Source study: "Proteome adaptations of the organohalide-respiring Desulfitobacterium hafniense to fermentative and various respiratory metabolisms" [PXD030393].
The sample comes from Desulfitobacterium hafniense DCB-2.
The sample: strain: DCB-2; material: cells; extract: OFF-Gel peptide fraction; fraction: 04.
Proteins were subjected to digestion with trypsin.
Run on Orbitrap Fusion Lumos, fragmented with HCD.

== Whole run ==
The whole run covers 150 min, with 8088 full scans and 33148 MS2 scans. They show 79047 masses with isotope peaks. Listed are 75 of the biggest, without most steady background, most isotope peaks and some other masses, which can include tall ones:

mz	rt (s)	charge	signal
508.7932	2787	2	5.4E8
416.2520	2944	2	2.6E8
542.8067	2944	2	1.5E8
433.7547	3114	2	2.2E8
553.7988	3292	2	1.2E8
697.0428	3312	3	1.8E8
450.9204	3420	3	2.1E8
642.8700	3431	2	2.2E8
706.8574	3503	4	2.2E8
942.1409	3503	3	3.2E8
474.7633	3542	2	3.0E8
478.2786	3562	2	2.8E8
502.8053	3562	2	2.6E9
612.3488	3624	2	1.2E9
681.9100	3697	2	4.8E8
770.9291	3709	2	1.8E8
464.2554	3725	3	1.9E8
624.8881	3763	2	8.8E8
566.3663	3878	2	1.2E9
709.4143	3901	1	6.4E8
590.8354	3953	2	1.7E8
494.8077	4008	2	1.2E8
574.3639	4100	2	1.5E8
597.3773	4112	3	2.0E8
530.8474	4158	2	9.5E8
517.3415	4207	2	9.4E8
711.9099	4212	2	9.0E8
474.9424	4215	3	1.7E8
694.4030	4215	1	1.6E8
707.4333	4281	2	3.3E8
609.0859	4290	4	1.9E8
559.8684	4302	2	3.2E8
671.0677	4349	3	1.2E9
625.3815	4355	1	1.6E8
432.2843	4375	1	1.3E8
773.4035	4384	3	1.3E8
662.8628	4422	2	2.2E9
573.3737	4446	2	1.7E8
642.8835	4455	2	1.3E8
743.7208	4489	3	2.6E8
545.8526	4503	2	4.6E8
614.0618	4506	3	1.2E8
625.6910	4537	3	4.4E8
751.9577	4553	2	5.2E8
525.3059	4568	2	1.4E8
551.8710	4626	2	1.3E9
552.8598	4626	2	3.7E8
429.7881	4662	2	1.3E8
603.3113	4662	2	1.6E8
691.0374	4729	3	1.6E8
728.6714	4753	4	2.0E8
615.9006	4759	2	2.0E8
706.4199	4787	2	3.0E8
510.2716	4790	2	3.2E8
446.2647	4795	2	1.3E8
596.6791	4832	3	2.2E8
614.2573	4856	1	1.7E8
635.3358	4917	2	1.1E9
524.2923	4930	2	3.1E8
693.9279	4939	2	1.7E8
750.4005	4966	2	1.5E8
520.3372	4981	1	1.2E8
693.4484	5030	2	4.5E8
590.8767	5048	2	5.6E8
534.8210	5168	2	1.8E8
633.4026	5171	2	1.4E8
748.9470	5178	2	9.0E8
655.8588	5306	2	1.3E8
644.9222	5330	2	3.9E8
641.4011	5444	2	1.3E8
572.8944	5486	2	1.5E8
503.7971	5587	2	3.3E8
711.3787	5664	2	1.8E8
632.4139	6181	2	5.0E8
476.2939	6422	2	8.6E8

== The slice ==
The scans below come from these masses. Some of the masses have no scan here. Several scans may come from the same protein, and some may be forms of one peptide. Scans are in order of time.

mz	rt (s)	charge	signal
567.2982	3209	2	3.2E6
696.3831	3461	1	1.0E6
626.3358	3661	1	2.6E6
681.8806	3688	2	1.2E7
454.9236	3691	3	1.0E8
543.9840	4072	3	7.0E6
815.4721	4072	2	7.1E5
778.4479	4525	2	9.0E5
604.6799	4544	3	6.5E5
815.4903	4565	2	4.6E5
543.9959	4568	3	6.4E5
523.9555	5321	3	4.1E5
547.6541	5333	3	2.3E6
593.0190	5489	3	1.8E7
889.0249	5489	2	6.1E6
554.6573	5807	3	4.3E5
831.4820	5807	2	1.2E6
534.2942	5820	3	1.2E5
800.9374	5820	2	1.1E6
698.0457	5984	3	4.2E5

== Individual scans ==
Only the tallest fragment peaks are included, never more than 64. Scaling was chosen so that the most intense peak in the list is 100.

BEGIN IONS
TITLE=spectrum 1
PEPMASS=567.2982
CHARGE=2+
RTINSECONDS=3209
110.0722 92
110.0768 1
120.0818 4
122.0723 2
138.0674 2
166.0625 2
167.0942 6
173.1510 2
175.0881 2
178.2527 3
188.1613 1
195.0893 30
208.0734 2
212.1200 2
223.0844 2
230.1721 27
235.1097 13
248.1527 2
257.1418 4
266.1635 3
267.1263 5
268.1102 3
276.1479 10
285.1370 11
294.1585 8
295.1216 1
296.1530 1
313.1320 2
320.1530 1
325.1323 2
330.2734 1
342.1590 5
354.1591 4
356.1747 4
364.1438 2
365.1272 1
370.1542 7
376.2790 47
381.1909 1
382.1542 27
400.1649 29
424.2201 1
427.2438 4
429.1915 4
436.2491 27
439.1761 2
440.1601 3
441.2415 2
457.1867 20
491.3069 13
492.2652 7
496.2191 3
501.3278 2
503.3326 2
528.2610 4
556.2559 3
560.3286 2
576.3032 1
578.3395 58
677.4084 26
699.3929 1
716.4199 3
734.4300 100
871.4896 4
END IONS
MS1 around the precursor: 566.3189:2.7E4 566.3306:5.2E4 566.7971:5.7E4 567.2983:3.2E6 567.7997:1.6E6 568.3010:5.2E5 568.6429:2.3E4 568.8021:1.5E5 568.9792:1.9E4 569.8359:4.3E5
Match: DFHGVSDK(tmt) (0.99)
Marked peaks: 110.0722 = immonium H; 120.0818 = immonium F; 167.0942 = HG-CO internal; 195.0893 = HG internal; 230.1721 = whole tag; 235.1097 = a2; 257.1418 = FH-CO internal; 285.1370 = FH internal; 294.1585 = HGV internal; 342.1590 = FHG internal; 376.2790 = y1; 381.1909 = HGVS internal; 382.1542 = b3-H2O; 400.1649 = b3; 427.2438 = y6-H2O^2; 429.1915 = a4; 436.2491 = y6^2; 439.1761 = b4-H2O; 457.1867 = b4; 491.3069 = y2; 528.2610 = a5; 556.2559 = b5; 560.3286 = y3-H2O; 578.3395 = y3; 677.4084 = y4; 716.4199 = y5-H2O; 734.4300 = y5; 871.4896 = y6

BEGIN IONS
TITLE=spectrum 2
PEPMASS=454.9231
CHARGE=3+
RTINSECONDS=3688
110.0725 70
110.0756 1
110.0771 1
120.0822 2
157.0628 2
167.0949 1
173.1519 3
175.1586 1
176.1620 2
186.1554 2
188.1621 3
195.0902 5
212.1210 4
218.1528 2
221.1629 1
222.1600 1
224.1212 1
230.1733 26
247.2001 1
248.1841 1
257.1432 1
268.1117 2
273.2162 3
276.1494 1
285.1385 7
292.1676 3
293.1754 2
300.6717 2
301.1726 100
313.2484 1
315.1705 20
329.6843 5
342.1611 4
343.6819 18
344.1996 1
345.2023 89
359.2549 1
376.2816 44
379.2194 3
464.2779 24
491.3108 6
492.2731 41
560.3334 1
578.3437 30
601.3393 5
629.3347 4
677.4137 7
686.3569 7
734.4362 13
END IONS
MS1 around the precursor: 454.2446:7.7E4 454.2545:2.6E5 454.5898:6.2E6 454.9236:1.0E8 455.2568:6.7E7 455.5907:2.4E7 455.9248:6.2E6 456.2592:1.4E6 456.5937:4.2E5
Against scan 1, this peptide measures about 229.17 Da heavier. The peaks in common include that scan's y1, y2, y3, y4 and y5. Shifted by that mass: scan 1's b3 to 629.3347, b4 to 686.3569.
Match: (tmt)-DFHGVSDK(tmt) (0.99)
Marked peaks: 110.0725 = immonium H; 120.0822 = immonium F; 167.0949 = HG-CO internal; 195.0902 = HG internal; 230.1733 = whole tag; 257.1432 = FH-CO internal; 285.1385 = FH internal; 315.1705 = b3^2; 342.1611 = FHG internal; 343.6819 = b4^2; 345.2023 = b1; 359.2549 = y1-NH3; 376.2816 = y1; 464.2779 = a2; 491.3108 = y2; 492.2731 = b2; 560.3334 = y3-H2O; 578.3437 = y3; 601.3393 = a3; 629.3347 = b3; 677.4137 = y4; 686.3569 = b4; 734.4362 = y5

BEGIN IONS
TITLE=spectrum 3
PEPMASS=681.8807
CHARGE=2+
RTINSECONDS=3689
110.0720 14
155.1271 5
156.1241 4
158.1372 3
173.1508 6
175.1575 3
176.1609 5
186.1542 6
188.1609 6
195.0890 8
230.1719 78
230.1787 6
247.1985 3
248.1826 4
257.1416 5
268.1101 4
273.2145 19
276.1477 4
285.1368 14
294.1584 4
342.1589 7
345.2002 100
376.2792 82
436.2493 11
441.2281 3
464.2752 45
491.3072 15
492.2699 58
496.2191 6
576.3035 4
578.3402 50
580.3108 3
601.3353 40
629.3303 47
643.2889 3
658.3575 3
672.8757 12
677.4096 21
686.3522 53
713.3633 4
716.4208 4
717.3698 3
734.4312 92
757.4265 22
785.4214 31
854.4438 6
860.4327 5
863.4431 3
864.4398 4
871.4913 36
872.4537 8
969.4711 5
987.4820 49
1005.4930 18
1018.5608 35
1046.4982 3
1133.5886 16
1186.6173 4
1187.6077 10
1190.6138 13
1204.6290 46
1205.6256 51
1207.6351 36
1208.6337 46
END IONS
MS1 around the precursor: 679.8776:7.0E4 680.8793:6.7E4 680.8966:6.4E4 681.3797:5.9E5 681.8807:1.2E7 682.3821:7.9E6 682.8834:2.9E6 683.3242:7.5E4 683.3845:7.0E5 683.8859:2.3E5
The same neutral mass as scan 2, in a different charge state and at about the same time. Shared peaks include scan 2's b2, b3, b4, y1, y2, y3, y4 and y5.
Match: (tmt)-DFHGVSDK(tmt) (0.99)
Marked peaks: 110.0720 = immonium H; 195.0890 = HG internal; 230.1719 = whole tag; 257.1416 = FH-CO internal; 285.1368 = FH internal; 294.1584 = HGV internal; 342.1589 = FHG internal; 345.2002 = b1; 376.2792 = y1; 436.2493 = y6^2; 441.2281 = FHGV internal; 464.2752 = a2; 491.3072 = y2; 492.2699 = b2; 578.3402 = y3; 601.3353 = a3; 629.3303 = b3; 658.3575 = a4; 672.8757 = p-H2O^2; 677.4096 = y4; 686.3522 = b4; 716.4208 = y5-H2O; 734.4312 = y5; 757.4265 = a5; 785.4214 = b5; 854.4438 = b6-H2O; 871.4913 = y6; 872.4537 = b6; 969.4711 = b7-H2O; 987.4820 = b7; 1018.5608 = y7

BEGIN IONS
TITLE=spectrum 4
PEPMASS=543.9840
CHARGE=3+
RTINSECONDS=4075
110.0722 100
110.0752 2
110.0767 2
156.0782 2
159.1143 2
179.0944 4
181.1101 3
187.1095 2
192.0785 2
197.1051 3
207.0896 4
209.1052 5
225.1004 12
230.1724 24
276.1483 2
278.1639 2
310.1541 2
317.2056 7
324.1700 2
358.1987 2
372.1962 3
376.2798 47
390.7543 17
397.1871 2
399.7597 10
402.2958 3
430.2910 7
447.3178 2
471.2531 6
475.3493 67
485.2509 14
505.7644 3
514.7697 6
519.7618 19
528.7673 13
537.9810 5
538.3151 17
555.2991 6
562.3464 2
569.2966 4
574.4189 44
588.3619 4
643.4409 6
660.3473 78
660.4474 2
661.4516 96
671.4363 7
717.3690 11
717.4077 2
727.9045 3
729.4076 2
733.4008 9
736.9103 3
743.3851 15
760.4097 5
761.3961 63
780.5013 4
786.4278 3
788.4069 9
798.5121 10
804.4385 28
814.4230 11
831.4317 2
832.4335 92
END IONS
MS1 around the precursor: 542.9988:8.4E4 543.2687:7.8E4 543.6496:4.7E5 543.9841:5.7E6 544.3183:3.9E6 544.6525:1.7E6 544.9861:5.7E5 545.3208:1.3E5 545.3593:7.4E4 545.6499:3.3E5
Match: (tmt)-SLDDTAHSVVK(tmt) (0.99)
Marked peaks: 110.0722 = immonium H; 159.1143 = SV-CO internal; 181.1101 = AH-CO internal; 187.1095 = SV internal; 197.1051 = HS-CO internal; 207.0896 = HS-H2O internal; 209.1052 = AH internal; 225.1004 = HS internal; 230.1724 = whole tag; 310.1541 = TAH internal; 317.2056 = b1; 324.1700 = HSV internal; 376.2798 = y1; 390.7543 = y5-H2O^2; 397.1871 = TAHS internal; 399.7597 = y5^2; 402.2958 = a2; 430.2910 = b2; 475.3493 = y2; 485.2509 = b7^2; 519.7618 = b8-H2O^2; 528.7673 = b8^2; 537.9810 = p-H2O^3; 569.2966 = b9-H2O^2; 574.4189 = y3; 643.4409 = y4-H2O; 660.3473 = b4; 661.4516 = y4; 733.4008 = a5; 743.3851 = b5-H2O; 761.3961 = b5; 780.5013 = y5-H2O; 798.5121 = y5; 804.4385 = a6; 814.4230 = b6-H2O; 832.4335 = b6

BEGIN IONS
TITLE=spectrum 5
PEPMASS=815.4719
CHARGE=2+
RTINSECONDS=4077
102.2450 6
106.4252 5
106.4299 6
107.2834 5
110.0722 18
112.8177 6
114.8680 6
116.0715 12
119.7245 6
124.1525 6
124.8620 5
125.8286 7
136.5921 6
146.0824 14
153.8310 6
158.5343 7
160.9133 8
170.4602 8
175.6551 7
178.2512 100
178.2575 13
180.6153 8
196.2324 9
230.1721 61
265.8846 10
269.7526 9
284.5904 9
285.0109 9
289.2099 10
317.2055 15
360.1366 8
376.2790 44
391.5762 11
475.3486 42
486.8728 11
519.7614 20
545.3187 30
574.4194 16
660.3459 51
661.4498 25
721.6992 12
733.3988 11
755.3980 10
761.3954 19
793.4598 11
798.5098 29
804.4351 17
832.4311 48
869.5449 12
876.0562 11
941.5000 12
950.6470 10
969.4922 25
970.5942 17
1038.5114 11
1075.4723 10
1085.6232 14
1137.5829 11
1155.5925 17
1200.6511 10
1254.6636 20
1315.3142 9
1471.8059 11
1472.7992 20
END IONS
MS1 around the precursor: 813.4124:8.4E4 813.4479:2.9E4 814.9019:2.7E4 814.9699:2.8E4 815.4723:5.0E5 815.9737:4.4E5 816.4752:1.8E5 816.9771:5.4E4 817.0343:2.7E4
Same neutral mass as scan 4, at another charge and at about the same time. Shared peaks include scan 4's b4, b5, b6, y1, y2, y3, y4 and y5.
Match: (tmt)-SLDDTAHSVVK(tmt) (0.99)
Marked peaks: 110.0722 = immonium H; 230.1721 = whole tag; 289.2099 = a1; 317.2055 = b1; 376.2790 = y1; 475.3486 = y2; 519.7614 = b8-H2O^2; 545.3187 = b3; 574.4194 = y3; 660.3459 = b4; 661.4498 = y4; 733.3988 = a5; 761.3954 = b5; 798.5098 = y5; 804.4351 = a6; 832.4311 = b6; 869.5449 = y6; 941.5000 = a7; 969.4922 = b7; 970.5942 = y7; 1038.5114 = b8-H2O; 1085.6232 = y8; 1137.5829 = b9-H2O; 1155.5925 = b9; 1200.6511 = y9; 1254.6636 = b10

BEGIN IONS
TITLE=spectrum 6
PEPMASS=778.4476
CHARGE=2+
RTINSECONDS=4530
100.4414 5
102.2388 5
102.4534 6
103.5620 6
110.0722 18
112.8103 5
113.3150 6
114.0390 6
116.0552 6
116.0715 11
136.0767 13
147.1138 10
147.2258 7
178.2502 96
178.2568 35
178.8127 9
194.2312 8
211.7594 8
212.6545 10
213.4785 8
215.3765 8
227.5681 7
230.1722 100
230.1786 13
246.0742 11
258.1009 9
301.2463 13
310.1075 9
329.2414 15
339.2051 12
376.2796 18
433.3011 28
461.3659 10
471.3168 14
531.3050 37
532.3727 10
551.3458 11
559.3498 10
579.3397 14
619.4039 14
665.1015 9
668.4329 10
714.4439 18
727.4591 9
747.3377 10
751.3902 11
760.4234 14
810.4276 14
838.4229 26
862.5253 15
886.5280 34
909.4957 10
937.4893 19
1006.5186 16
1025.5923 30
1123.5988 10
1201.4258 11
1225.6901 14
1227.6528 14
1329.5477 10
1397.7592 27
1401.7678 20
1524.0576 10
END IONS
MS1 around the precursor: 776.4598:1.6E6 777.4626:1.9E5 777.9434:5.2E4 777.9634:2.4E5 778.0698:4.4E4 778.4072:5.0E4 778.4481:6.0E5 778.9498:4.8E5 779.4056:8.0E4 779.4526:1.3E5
Match: (tmt)-VSDYGSVSVGK(tmt) (0.99)
Marked peaks: 136.0767 = immonium Y; 230.1722 = whole tag; 301.2463 = a1; 329.2414 = b1; 376.2796 = y1; 433.3011 = y2; 531.3050 = b3; 532.3727 = y3; 619.4039 = y4; 751.3902 = b5; 810.4276 = a6; 838.4229 = b6; 862.5253 = y7; 909.4957 = a7; 937.4893 = b7; 1006.5186 = b8-H2O; 1025.5923 = y8; 1123.5988 = b9; 1227.6528 = y10

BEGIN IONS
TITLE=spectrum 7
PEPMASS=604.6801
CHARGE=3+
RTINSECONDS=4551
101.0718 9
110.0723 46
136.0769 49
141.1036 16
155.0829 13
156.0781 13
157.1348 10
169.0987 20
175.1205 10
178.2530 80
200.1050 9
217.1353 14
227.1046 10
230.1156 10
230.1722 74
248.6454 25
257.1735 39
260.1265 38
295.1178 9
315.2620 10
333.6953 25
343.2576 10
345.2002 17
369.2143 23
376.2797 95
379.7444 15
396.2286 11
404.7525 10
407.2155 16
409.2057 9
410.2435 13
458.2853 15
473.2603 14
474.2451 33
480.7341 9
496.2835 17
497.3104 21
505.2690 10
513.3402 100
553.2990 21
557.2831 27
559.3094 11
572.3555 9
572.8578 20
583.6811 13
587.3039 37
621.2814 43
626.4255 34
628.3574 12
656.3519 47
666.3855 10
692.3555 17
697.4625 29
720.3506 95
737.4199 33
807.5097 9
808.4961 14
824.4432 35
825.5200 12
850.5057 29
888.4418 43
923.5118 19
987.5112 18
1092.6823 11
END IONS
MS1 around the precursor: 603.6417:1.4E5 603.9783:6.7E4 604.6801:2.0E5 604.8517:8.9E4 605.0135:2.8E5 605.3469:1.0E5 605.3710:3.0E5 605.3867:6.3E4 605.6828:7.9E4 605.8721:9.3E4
Match: (tmt)-EDM(ox)VPAVQALHK(tmt) (0.98)
Marked peaks: 101.0718 = immonium Q; 110.0723 = immonium H; 230.1722 = whole tag; 257.1735 = y2^2; 376.2797 = y1; 396.2286 = PAVQ internal; 404.7525 = y5-NH3^2; 474.2451 = b2; 513.3402 = y2; 557.2831 = b3-CH4SO; 621.2814 = b3; 626.4255 = y3; 656.3519 = b4-CH4SO; 692.3555 = a4; 697.4625 = y4; 720.3506 = b4; 808.4961 = y5-NH3; 824.4432 = b6-CH4SO; 825.5200 = y5; 888.4418 = b6; 923.5118 = b7-CH4SO; 987.5112 = b7; 1092.6823 = y8

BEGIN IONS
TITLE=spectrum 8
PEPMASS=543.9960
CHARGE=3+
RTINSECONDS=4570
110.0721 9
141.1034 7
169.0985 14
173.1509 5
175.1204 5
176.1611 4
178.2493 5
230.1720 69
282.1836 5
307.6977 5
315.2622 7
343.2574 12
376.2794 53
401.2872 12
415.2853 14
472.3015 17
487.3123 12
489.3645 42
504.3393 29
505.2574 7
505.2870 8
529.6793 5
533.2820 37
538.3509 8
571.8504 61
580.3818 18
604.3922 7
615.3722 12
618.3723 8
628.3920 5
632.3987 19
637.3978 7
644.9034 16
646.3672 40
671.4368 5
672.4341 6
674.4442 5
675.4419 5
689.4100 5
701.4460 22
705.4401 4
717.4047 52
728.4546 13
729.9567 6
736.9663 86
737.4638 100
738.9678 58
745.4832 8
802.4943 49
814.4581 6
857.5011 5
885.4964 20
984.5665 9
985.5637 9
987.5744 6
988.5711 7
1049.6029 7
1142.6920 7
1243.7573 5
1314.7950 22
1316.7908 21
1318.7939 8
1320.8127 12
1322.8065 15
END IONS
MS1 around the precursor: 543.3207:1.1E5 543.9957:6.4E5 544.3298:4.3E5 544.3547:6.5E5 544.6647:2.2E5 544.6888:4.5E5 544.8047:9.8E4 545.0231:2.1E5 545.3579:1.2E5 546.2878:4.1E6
Match: (tmt)-SSEIAPALQQK(tmt) (0.99)
Marked peaks: 230.1720 = whole tag; 282.1836 = IAP internal; 376.2794 = y1; 487.3123 = y2-NH3; 504.3393 = y2; 505.2870 = a3; 533.2820 = b3; 615.3722 = y3-NH3; 618.3723 = a4; 632.3987 = y3; 646.3672 = b4; 689.4100 = a5; 717.4047 = b5; 728.4546 = y4-NH3; 745.4832 = y4; 814.4581 = b6; 857.5011 = a7; 885.4964 = b7

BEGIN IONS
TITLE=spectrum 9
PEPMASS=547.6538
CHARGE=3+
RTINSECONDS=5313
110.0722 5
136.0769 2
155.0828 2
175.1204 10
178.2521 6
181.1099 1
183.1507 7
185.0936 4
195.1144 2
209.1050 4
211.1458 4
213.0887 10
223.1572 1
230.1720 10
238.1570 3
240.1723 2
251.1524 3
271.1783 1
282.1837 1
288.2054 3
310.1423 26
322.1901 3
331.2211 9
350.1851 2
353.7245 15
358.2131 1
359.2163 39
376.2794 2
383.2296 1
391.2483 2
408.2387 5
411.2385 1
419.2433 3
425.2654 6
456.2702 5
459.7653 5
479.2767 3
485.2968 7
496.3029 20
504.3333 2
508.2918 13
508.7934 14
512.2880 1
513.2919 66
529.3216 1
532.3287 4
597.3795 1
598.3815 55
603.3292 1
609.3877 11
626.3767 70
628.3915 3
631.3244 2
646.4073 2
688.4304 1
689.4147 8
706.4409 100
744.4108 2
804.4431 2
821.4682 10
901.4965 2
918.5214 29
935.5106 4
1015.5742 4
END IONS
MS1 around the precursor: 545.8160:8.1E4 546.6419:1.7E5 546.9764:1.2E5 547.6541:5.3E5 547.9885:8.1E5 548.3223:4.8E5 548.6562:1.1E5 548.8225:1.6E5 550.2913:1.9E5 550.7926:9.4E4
Match: (tmt)-EPGLPPDPLAHLR (0.99)
Marked peaks: 110.0722 = immonium H; 155.0828 = PG internal; 175.1204 = y1; 181.1099 = AH-CO internal; 183.1507 = LP-CO internal; 185.0936 = PD-CO internal; 195.1144 = PP internal; 209.1050 = AH internal; 211.1458 = LP internal; 213.0887 = PD internal; 223.1572 = HL-CO internal; 230.1720 = whole tag; 251.1524 = HL internal; 271.1783 = y2-NH3; 282.1837 = PLA internal; 288.2054 = y2; 310.1423 = PPD internal; 322.1901 = LAH internal; 331.2211 = a1; 353.7245 = y6^2; 359.2163 = b1; 408.2387 = y3-NH3; 411.2385 = y7^2; 419.2433 = PLAH internal; 425.2654 = y3; 456.2702 = b2; 459.7653 = y8^2; 479.2767 = y4-NH3; 485.2968 = a3; 496.3029 = y4; 508.2918 = y9^2; 508.7934 = y9^2 M+1; 513.2919 = b3; 532.3287 = PLAHL internal; 598.3815 = a4; 609.3877 = y5; 626.3767 = b4; 631.3244 = PDPLAH internal; 689.4147 = y6-NH3; 706.4409 = y6; 804.4431 = y7-NH3; 821.4682 = y7; 901.4965 = y8-NH3; 918.5214 = y8; 935.5106 = b7; 1015.5742 = y9

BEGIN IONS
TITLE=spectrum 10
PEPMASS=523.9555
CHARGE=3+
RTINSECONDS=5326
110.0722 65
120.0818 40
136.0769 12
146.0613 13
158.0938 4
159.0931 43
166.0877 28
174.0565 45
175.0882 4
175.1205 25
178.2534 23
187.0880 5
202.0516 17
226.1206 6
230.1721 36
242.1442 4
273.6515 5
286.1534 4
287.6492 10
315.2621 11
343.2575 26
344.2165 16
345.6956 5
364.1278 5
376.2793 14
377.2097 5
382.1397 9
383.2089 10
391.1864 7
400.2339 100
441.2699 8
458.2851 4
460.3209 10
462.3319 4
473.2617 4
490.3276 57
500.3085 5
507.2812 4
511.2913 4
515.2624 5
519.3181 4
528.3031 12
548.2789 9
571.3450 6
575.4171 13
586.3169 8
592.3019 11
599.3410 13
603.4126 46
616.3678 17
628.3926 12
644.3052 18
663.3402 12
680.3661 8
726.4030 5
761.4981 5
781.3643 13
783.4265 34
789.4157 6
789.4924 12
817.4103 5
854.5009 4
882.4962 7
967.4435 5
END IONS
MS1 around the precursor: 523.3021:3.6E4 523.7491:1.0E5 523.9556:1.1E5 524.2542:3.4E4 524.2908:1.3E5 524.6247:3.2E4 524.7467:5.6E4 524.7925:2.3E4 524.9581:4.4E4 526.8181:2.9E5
Match: (tmt)-IFIWHEDPQR (0.99)
Marked peaks: 110.0722 = immonium H; 120.0818 = immonium F; 158.0938 = y1-NH3; 159.0931 = immonium W; 175.1205 = y1; 226.1206 = PQ internal; 230.1721 = whole tag; 286.1534 = y2-NH3; 315.2621 = a1; 343.2575 = b1; 364.1278 = HED-H2O internal; 382.1397 = HED internal; 383.2089 = y3-NH3; 391.1864 = y6^2; 400.2339 = y3; 462.3319 = a2; 490.3276 = b2; 515.2624 = y4; 528.3031 = b6^2; 575.4171 = a3; 603.4126 = b3; 644.3052 = y5; 761.4981 = a4; 781.3643 = y6; 789.4924 = b4; 967.4435 = y7

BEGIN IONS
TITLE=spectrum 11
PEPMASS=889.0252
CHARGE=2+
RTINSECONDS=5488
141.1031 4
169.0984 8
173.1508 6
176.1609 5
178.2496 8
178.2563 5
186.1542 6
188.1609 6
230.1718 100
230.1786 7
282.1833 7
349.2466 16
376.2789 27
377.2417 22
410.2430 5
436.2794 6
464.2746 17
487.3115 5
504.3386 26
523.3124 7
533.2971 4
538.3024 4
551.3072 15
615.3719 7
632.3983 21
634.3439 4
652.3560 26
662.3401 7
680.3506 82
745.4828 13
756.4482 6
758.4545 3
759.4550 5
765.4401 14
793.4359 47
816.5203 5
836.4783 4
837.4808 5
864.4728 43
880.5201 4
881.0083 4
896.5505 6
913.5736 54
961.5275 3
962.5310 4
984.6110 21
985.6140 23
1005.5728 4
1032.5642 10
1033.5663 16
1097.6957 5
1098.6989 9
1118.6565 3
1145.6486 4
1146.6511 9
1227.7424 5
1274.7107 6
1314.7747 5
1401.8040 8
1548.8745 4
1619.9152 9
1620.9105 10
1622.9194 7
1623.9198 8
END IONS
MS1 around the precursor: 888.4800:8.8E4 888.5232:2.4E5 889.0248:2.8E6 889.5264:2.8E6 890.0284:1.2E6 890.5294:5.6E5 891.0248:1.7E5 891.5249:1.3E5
Against scan 8, this peptide measures about 147.07 Da heavier. The peaks in common include scan 8's y1, y2, y3 and y4. Moved by the same mass: scan 8's b3 to 680.3506 (b4 here), b4 to 793.4359 (b5 here), b5 to 864.4728 (b6 here), b6 to 961.5275 (b7 here), b7 to 1032.5642 (b8 here).
Match: (tmt)-FSSEIAPALQQK(tmt) (0.99)
Marked peaks: 141.1031 = AP-CO internal; 169.0984 = AP internal; 230.1718 = whole tag; 282.1833 = IAP internal; 349.2466 = a1; 376.2789 = y1; 377.2417 = b1; 410.2430 = PALQ internal; 436.2794 = a2; 464.2746 = b2; 487.3115 = y2-NH3; 504.3386 = y2; 523.3124 = a3; 533.2971 = b3-H2O; 538.3024 = PALQQ internal; 551.3072 = b3; 615.3719 = y3-NH3; 632.3983 = y3; 652.3560 = a4; 662.3401 = b4-H2O; 680.3506 = b4; 745.4828 = y4; 765.4401 = a5; 793.4359 = b5; 816.5203 = y5; 836.4783 = a6; 837.4808 = a6 M+1; 864.4728 = b6; 896.5505 = y6-NH3; 913.5736 = y6; 961.5275 = b7; 962.5310 = b7 M+1; 984.6110 = y7; 985.6140 = y7 M+1; 1032.5642 = b8; 1097.6957 = y8; 1145.6486 = b9

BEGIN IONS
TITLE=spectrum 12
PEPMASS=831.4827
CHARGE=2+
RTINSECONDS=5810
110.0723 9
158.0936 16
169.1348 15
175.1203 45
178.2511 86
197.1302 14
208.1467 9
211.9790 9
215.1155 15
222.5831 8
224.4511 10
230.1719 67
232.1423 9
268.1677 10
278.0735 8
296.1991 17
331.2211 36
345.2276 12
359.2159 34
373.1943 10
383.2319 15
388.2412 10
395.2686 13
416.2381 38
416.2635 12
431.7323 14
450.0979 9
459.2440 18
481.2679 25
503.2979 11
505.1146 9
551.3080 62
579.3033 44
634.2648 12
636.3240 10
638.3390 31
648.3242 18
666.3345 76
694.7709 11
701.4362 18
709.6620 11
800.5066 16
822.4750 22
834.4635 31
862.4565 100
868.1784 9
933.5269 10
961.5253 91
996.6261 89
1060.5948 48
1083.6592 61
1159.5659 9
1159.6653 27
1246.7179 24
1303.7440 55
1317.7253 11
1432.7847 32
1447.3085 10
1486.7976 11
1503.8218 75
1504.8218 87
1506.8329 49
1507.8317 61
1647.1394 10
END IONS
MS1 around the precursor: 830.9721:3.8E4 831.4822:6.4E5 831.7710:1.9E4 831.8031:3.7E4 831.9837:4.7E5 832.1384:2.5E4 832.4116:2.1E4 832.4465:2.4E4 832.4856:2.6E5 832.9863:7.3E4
Match: (tmt)-EGYSPVVVVSAIGR (0.99)
Marked peaks: 158.0936 = y1-NH3; 169.1348 = PV-CO internal; 175.1203 = y1; 197.1302 = PV internal; 215.1155 = y2-NH3; 230.1719 = whole tag; 232.1423 = y2; 296.1991 = PVV internal; 331.2211 = a1; 345.2276 = y3; 359.2159 = b1; 383.2319 = SPVV internal; 388.2412 = a2; 395.2686 = PVVV internal; 416.2381 = b2; 416.2635 = y4; 503.2979 = y5; 551.3080 = a3; 579.3033 = b3; 638.3390 = a4; 648.3242 = b4-H2O; 666.3345 = b4; 701.4362 = y7; 800.5066 = y8; 822.4750 = p-H2O^2; 834.4635 = a6; 862.4565 = b6; 933.5269 = a7; 961.5253 = b7; 996.6261 = y10; 1060.5948 = b8; 1083.6592 = y11; 1159.6653 = b9; 1246.7179 = y12; 1303.7440 = y13; 1317.7253 = b11

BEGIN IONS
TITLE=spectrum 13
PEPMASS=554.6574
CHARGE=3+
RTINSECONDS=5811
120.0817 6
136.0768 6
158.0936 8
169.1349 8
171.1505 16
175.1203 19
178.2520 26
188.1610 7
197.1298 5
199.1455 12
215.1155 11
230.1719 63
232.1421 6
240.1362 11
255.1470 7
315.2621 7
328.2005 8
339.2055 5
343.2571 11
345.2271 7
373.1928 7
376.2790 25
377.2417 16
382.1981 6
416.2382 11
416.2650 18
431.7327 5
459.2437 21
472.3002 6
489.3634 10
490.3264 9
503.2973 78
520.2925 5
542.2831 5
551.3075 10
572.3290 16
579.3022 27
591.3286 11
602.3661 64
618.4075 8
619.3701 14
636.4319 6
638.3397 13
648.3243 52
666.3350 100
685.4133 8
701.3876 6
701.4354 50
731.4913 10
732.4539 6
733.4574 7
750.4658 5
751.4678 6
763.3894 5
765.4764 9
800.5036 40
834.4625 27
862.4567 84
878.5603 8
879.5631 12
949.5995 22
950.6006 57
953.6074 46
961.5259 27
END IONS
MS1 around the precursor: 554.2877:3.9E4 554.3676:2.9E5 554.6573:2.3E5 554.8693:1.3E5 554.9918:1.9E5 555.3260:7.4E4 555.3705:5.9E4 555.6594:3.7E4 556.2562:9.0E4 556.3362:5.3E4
Same neutral mass as scan 12, in a different charge state and at about the same time. The peaks in common include that scan's b7, y1, y2, y3, y4, y5, y7 and y8.
Match: (tmt)-EGYSPVVVVSAIGR (0.99)
Marked peaks: 136.0768 = immonium Y; 158.0936 = y1-NH3; 169.1349 = PV-CO internal; 171.1505 = VV-CO internal; 175.1203 = y1; 197.1298 = PV internal; 199.1455 = VV internal; 215.1155 = y2-NH3; 230.1719 = whole tag; 232.1421 = y2; 328.2005 = y3-NH3; 345.2271 = y3; 416.2382 = b2; 416.2650 = y4; 503.2973 = y5; 551.3075 = a3; 579.3022 = b3; 602.3661 = y6; 638.3397 = a4; 648.3243 = b4-H2O; 666.3350 = b4; 701.4354 = y7; 763.3894 = b5; 800.5036 = y8; 834.4625 = a6; 862.4567 = b6; 961.5259 = b7

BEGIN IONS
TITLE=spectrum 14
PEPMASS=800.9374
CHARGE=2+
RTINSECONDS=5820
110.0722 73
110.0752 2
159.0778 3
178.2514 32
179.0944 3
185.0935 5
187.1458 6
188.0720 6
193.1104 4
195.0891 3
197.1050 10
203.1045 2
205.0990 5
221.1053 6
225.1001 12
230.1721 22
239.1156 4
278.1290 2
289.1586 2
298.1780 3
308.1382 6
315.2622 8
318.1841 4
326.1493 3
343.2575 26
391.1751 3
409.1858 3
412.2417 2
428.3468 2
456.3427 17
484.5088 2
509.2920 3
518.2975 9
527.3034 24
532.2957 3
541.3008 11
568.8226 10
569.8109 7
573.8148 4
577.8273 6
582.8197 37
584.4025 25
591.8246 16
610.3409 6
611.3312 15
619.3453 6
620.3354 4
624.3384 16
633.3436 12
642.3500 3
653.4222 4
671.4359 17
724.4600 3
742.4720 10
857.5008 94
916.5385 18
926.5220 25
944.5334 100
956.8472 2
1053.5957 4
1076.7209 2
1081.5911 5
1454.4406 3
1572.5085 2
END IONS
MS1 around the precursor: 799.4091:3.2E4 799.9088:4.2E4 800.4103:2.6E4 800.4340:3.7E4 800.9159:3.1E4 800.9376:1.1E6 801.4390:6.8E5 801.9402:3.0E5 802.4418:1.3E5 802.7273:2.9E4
Match: (tmt)-ILQSADSHTTIW (0.99)
Marked peaks: 110.0722 = immonium H; 159.0778 = SA internal; 185.0935 = TT-H2O internal; 197.1050 = SH-CO internal; 203.1045 = TT internal; 205.0990 = y1; 221.1053 = HT-H2O internal; 225.1001 = SH internal; 230.1721 = whole tag; 239.1156 = HT internal; 308.1382 = SHT-H2O internal; 315.2622 = a1; 318.1841 = y2; 326.1493 = SHT internal; 343.2575 = b1; 428.3468 = a2; 456.3427 = b2; 532.2957 = b8-H2O^2; 541.3008 = b8^2; 582.8197 = b9-H2O^2; 584.4025 = b3; 591.8246 = b9^2; 633.3436 = b10-H2O^2; 642.3500 = b10^2; 653.4222 = b4-H2O; 671.4359 = b4; 724.4600 = b5-H2O; 742.4720 = b5; 857.5008 = b6; 916.5385 = a7; 926.5220 = b7-H2O; 944.5334 = b7; 1053.5957 = a8; 1081.5911 = b8

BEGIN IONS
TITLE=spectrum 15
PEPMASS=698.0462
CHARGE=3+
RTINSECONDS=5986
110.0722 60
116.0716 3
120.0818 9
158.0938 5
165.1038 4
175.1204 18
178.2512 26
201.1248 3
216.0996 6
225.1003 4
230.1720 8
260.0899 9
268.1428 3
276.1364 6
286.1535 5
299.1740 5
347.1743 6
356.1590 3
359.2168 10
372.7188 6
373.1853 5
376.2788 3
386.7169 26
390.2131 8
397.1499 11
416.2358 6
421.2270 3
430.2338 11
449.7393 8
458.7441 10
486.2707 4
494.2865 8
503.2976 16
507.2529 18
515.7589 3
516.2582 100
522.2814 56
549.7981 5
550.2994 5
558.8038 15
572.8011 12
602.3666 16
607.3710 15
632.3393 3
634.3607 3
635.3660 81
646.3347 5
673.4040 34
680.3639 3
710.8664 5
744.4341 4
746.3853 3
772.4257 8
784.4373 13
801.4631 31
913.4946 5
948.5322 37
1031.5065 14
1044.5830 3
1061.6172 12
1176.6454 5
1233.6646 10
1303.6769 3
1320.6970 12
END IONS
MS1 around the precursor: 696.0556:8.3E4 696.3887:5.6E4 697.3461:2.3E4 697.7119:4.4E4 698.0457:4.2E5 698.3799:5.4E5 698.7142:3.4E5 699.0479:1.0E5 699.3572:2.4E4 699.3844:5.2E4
Match: (tmt)-EYIHSGDIFQAVLSQR (0.99)
Marked peaks: 110.0722 = immonium H; 120.0818 = immonium F; 158.0938 = y1-NH3; 175.1204 = y1; 201.1248 = LS internal; 216.0996 = SQ internal; 225.1003 = HS internal; 230.1720 = whole tag; 260.0899 = SGD internal; 276.1364 = FQ internal; 286.1535 = y2-NH3; 299.1740 = QAV internal; 347.1743 = FQA internal; 359.2168 = b1; 373.1853 = y3-NH3; 386.7169 = b4^2; 390.2131 = y3; 397.1499 = HSGD internal; 421.2270 = b5-H2O^2; 430.2338 = b5^2; 449.7393 = b6-H2O^2; 458.7441 = b6^2; 486.2707 = y4-NH3; 494.2865 = a2; 503.2976 = y4; 507.2529 = b7-H2O^2; 516.2582 = b7^2; 522.2814 = b2; 572.8011 = b8^2; 602.3666 = y5; 607.3710 = a3; 635.3660 = b3; 646.3347 = b9^2; 673.4040 = y6; 744.4341 = a4; 772.4257 = b4; 784.4373 = y7-NH3; 801.4631 = y7; 948.5322 = y8; 1031.5065 = b7; 1044.5830 = y9-NH3; 1061.6172 = y9; 1176.6454 = y10; 1233.6646 = y11; 1303.6769 = y12-NH3; 1320.6970 = y12

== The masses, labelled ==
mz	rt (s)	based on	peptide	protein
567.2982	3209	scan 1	DFHGVSDK(tmt)	rplE
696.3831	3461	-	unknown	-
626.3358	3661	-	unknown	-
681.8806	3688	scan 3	(tmt)-DFHGVSDK(tmt)	rplE
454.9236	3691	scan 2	(tmt)-DFHGVSDK(tmt)	rplE
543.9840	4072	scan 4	(tmt)-SLDDTAHSVVK(tmt)	Glycolate oxidase iron-sulfur subunit (B8FVI7)
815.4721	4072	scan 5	(tmt)-SLDDTAHSVVK(tmt)	Glycolate oxidase iron-sulfur subunit (B8FVI7)
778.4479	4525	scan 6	(tmt)-VSDYGSVSVGK(tmt)	Anthranilate synthase (B8FVH8)
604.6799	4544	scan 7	(tmt)-EDM(ox)VPAVQALHK(tmt)	Aspartokinase (B8FQY9)
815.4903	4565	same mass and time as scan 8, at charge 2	(tmt)-SSEIAPALQQK(tmt)	rplE
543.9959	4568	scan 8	(tmt)-SSEIAPALQQK(tmt)	rplE
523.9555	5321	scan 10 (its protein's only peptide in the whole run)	(tmt)-IFIWHEDPQR	murC (rests on one peptide)
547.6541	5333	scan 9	(tmt)-EPGLPPDPLAHLR	Anthranilate synthase (B8FVH8)
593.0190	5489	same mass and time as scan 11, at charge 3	(tmt)-FSSEIAPALQQK(tmt)	rplE
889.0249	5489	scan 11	(tmt)-FSSEIAPALQQK(tmt)	rplE
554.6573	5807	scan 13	(tmt)-EGYSPVVVVSAIGR	Aspartokinase (B8FQY9)
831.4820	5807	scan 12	(tmt)-EGYSPVVVVSAIGR	Aspartokinase (B8FQY9)
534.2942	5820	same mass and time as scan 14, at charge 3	(tmt)-ILQSADSHTTIW	Aspartokinase (B8FQY9)
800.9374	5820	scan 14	(tmt)-ILQSADSHTTIW	Aspartokinase (B8FQY9)
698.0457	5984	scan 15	(tmt)-EYIHSGDIFQAVLSQR	Anthranilate synthase (B8FVH8)

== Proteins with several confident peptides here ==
- Scans 1, 2, 3, 8 and 11: 3 peptides of Large ribosomal subunit protein uL5 (rplE, B8G1X8). These scans cover residues 8-19 and 113-120 of its 179 residues.
- Scans 6, 9 and 15: 3 peptides of Anthranilate synthase (Dhaf_4375, B8FVH8). These scans cover residues 65-77, 225-240 and 340-350 of its 477 residues.
- Scans 7, 12, 13 and 14: 3 peptides of Aspartokinase (Dhaf_3659, B8FQY9). These scans cover residues 32-45, 374-385 and 391-402 of its 409 residues.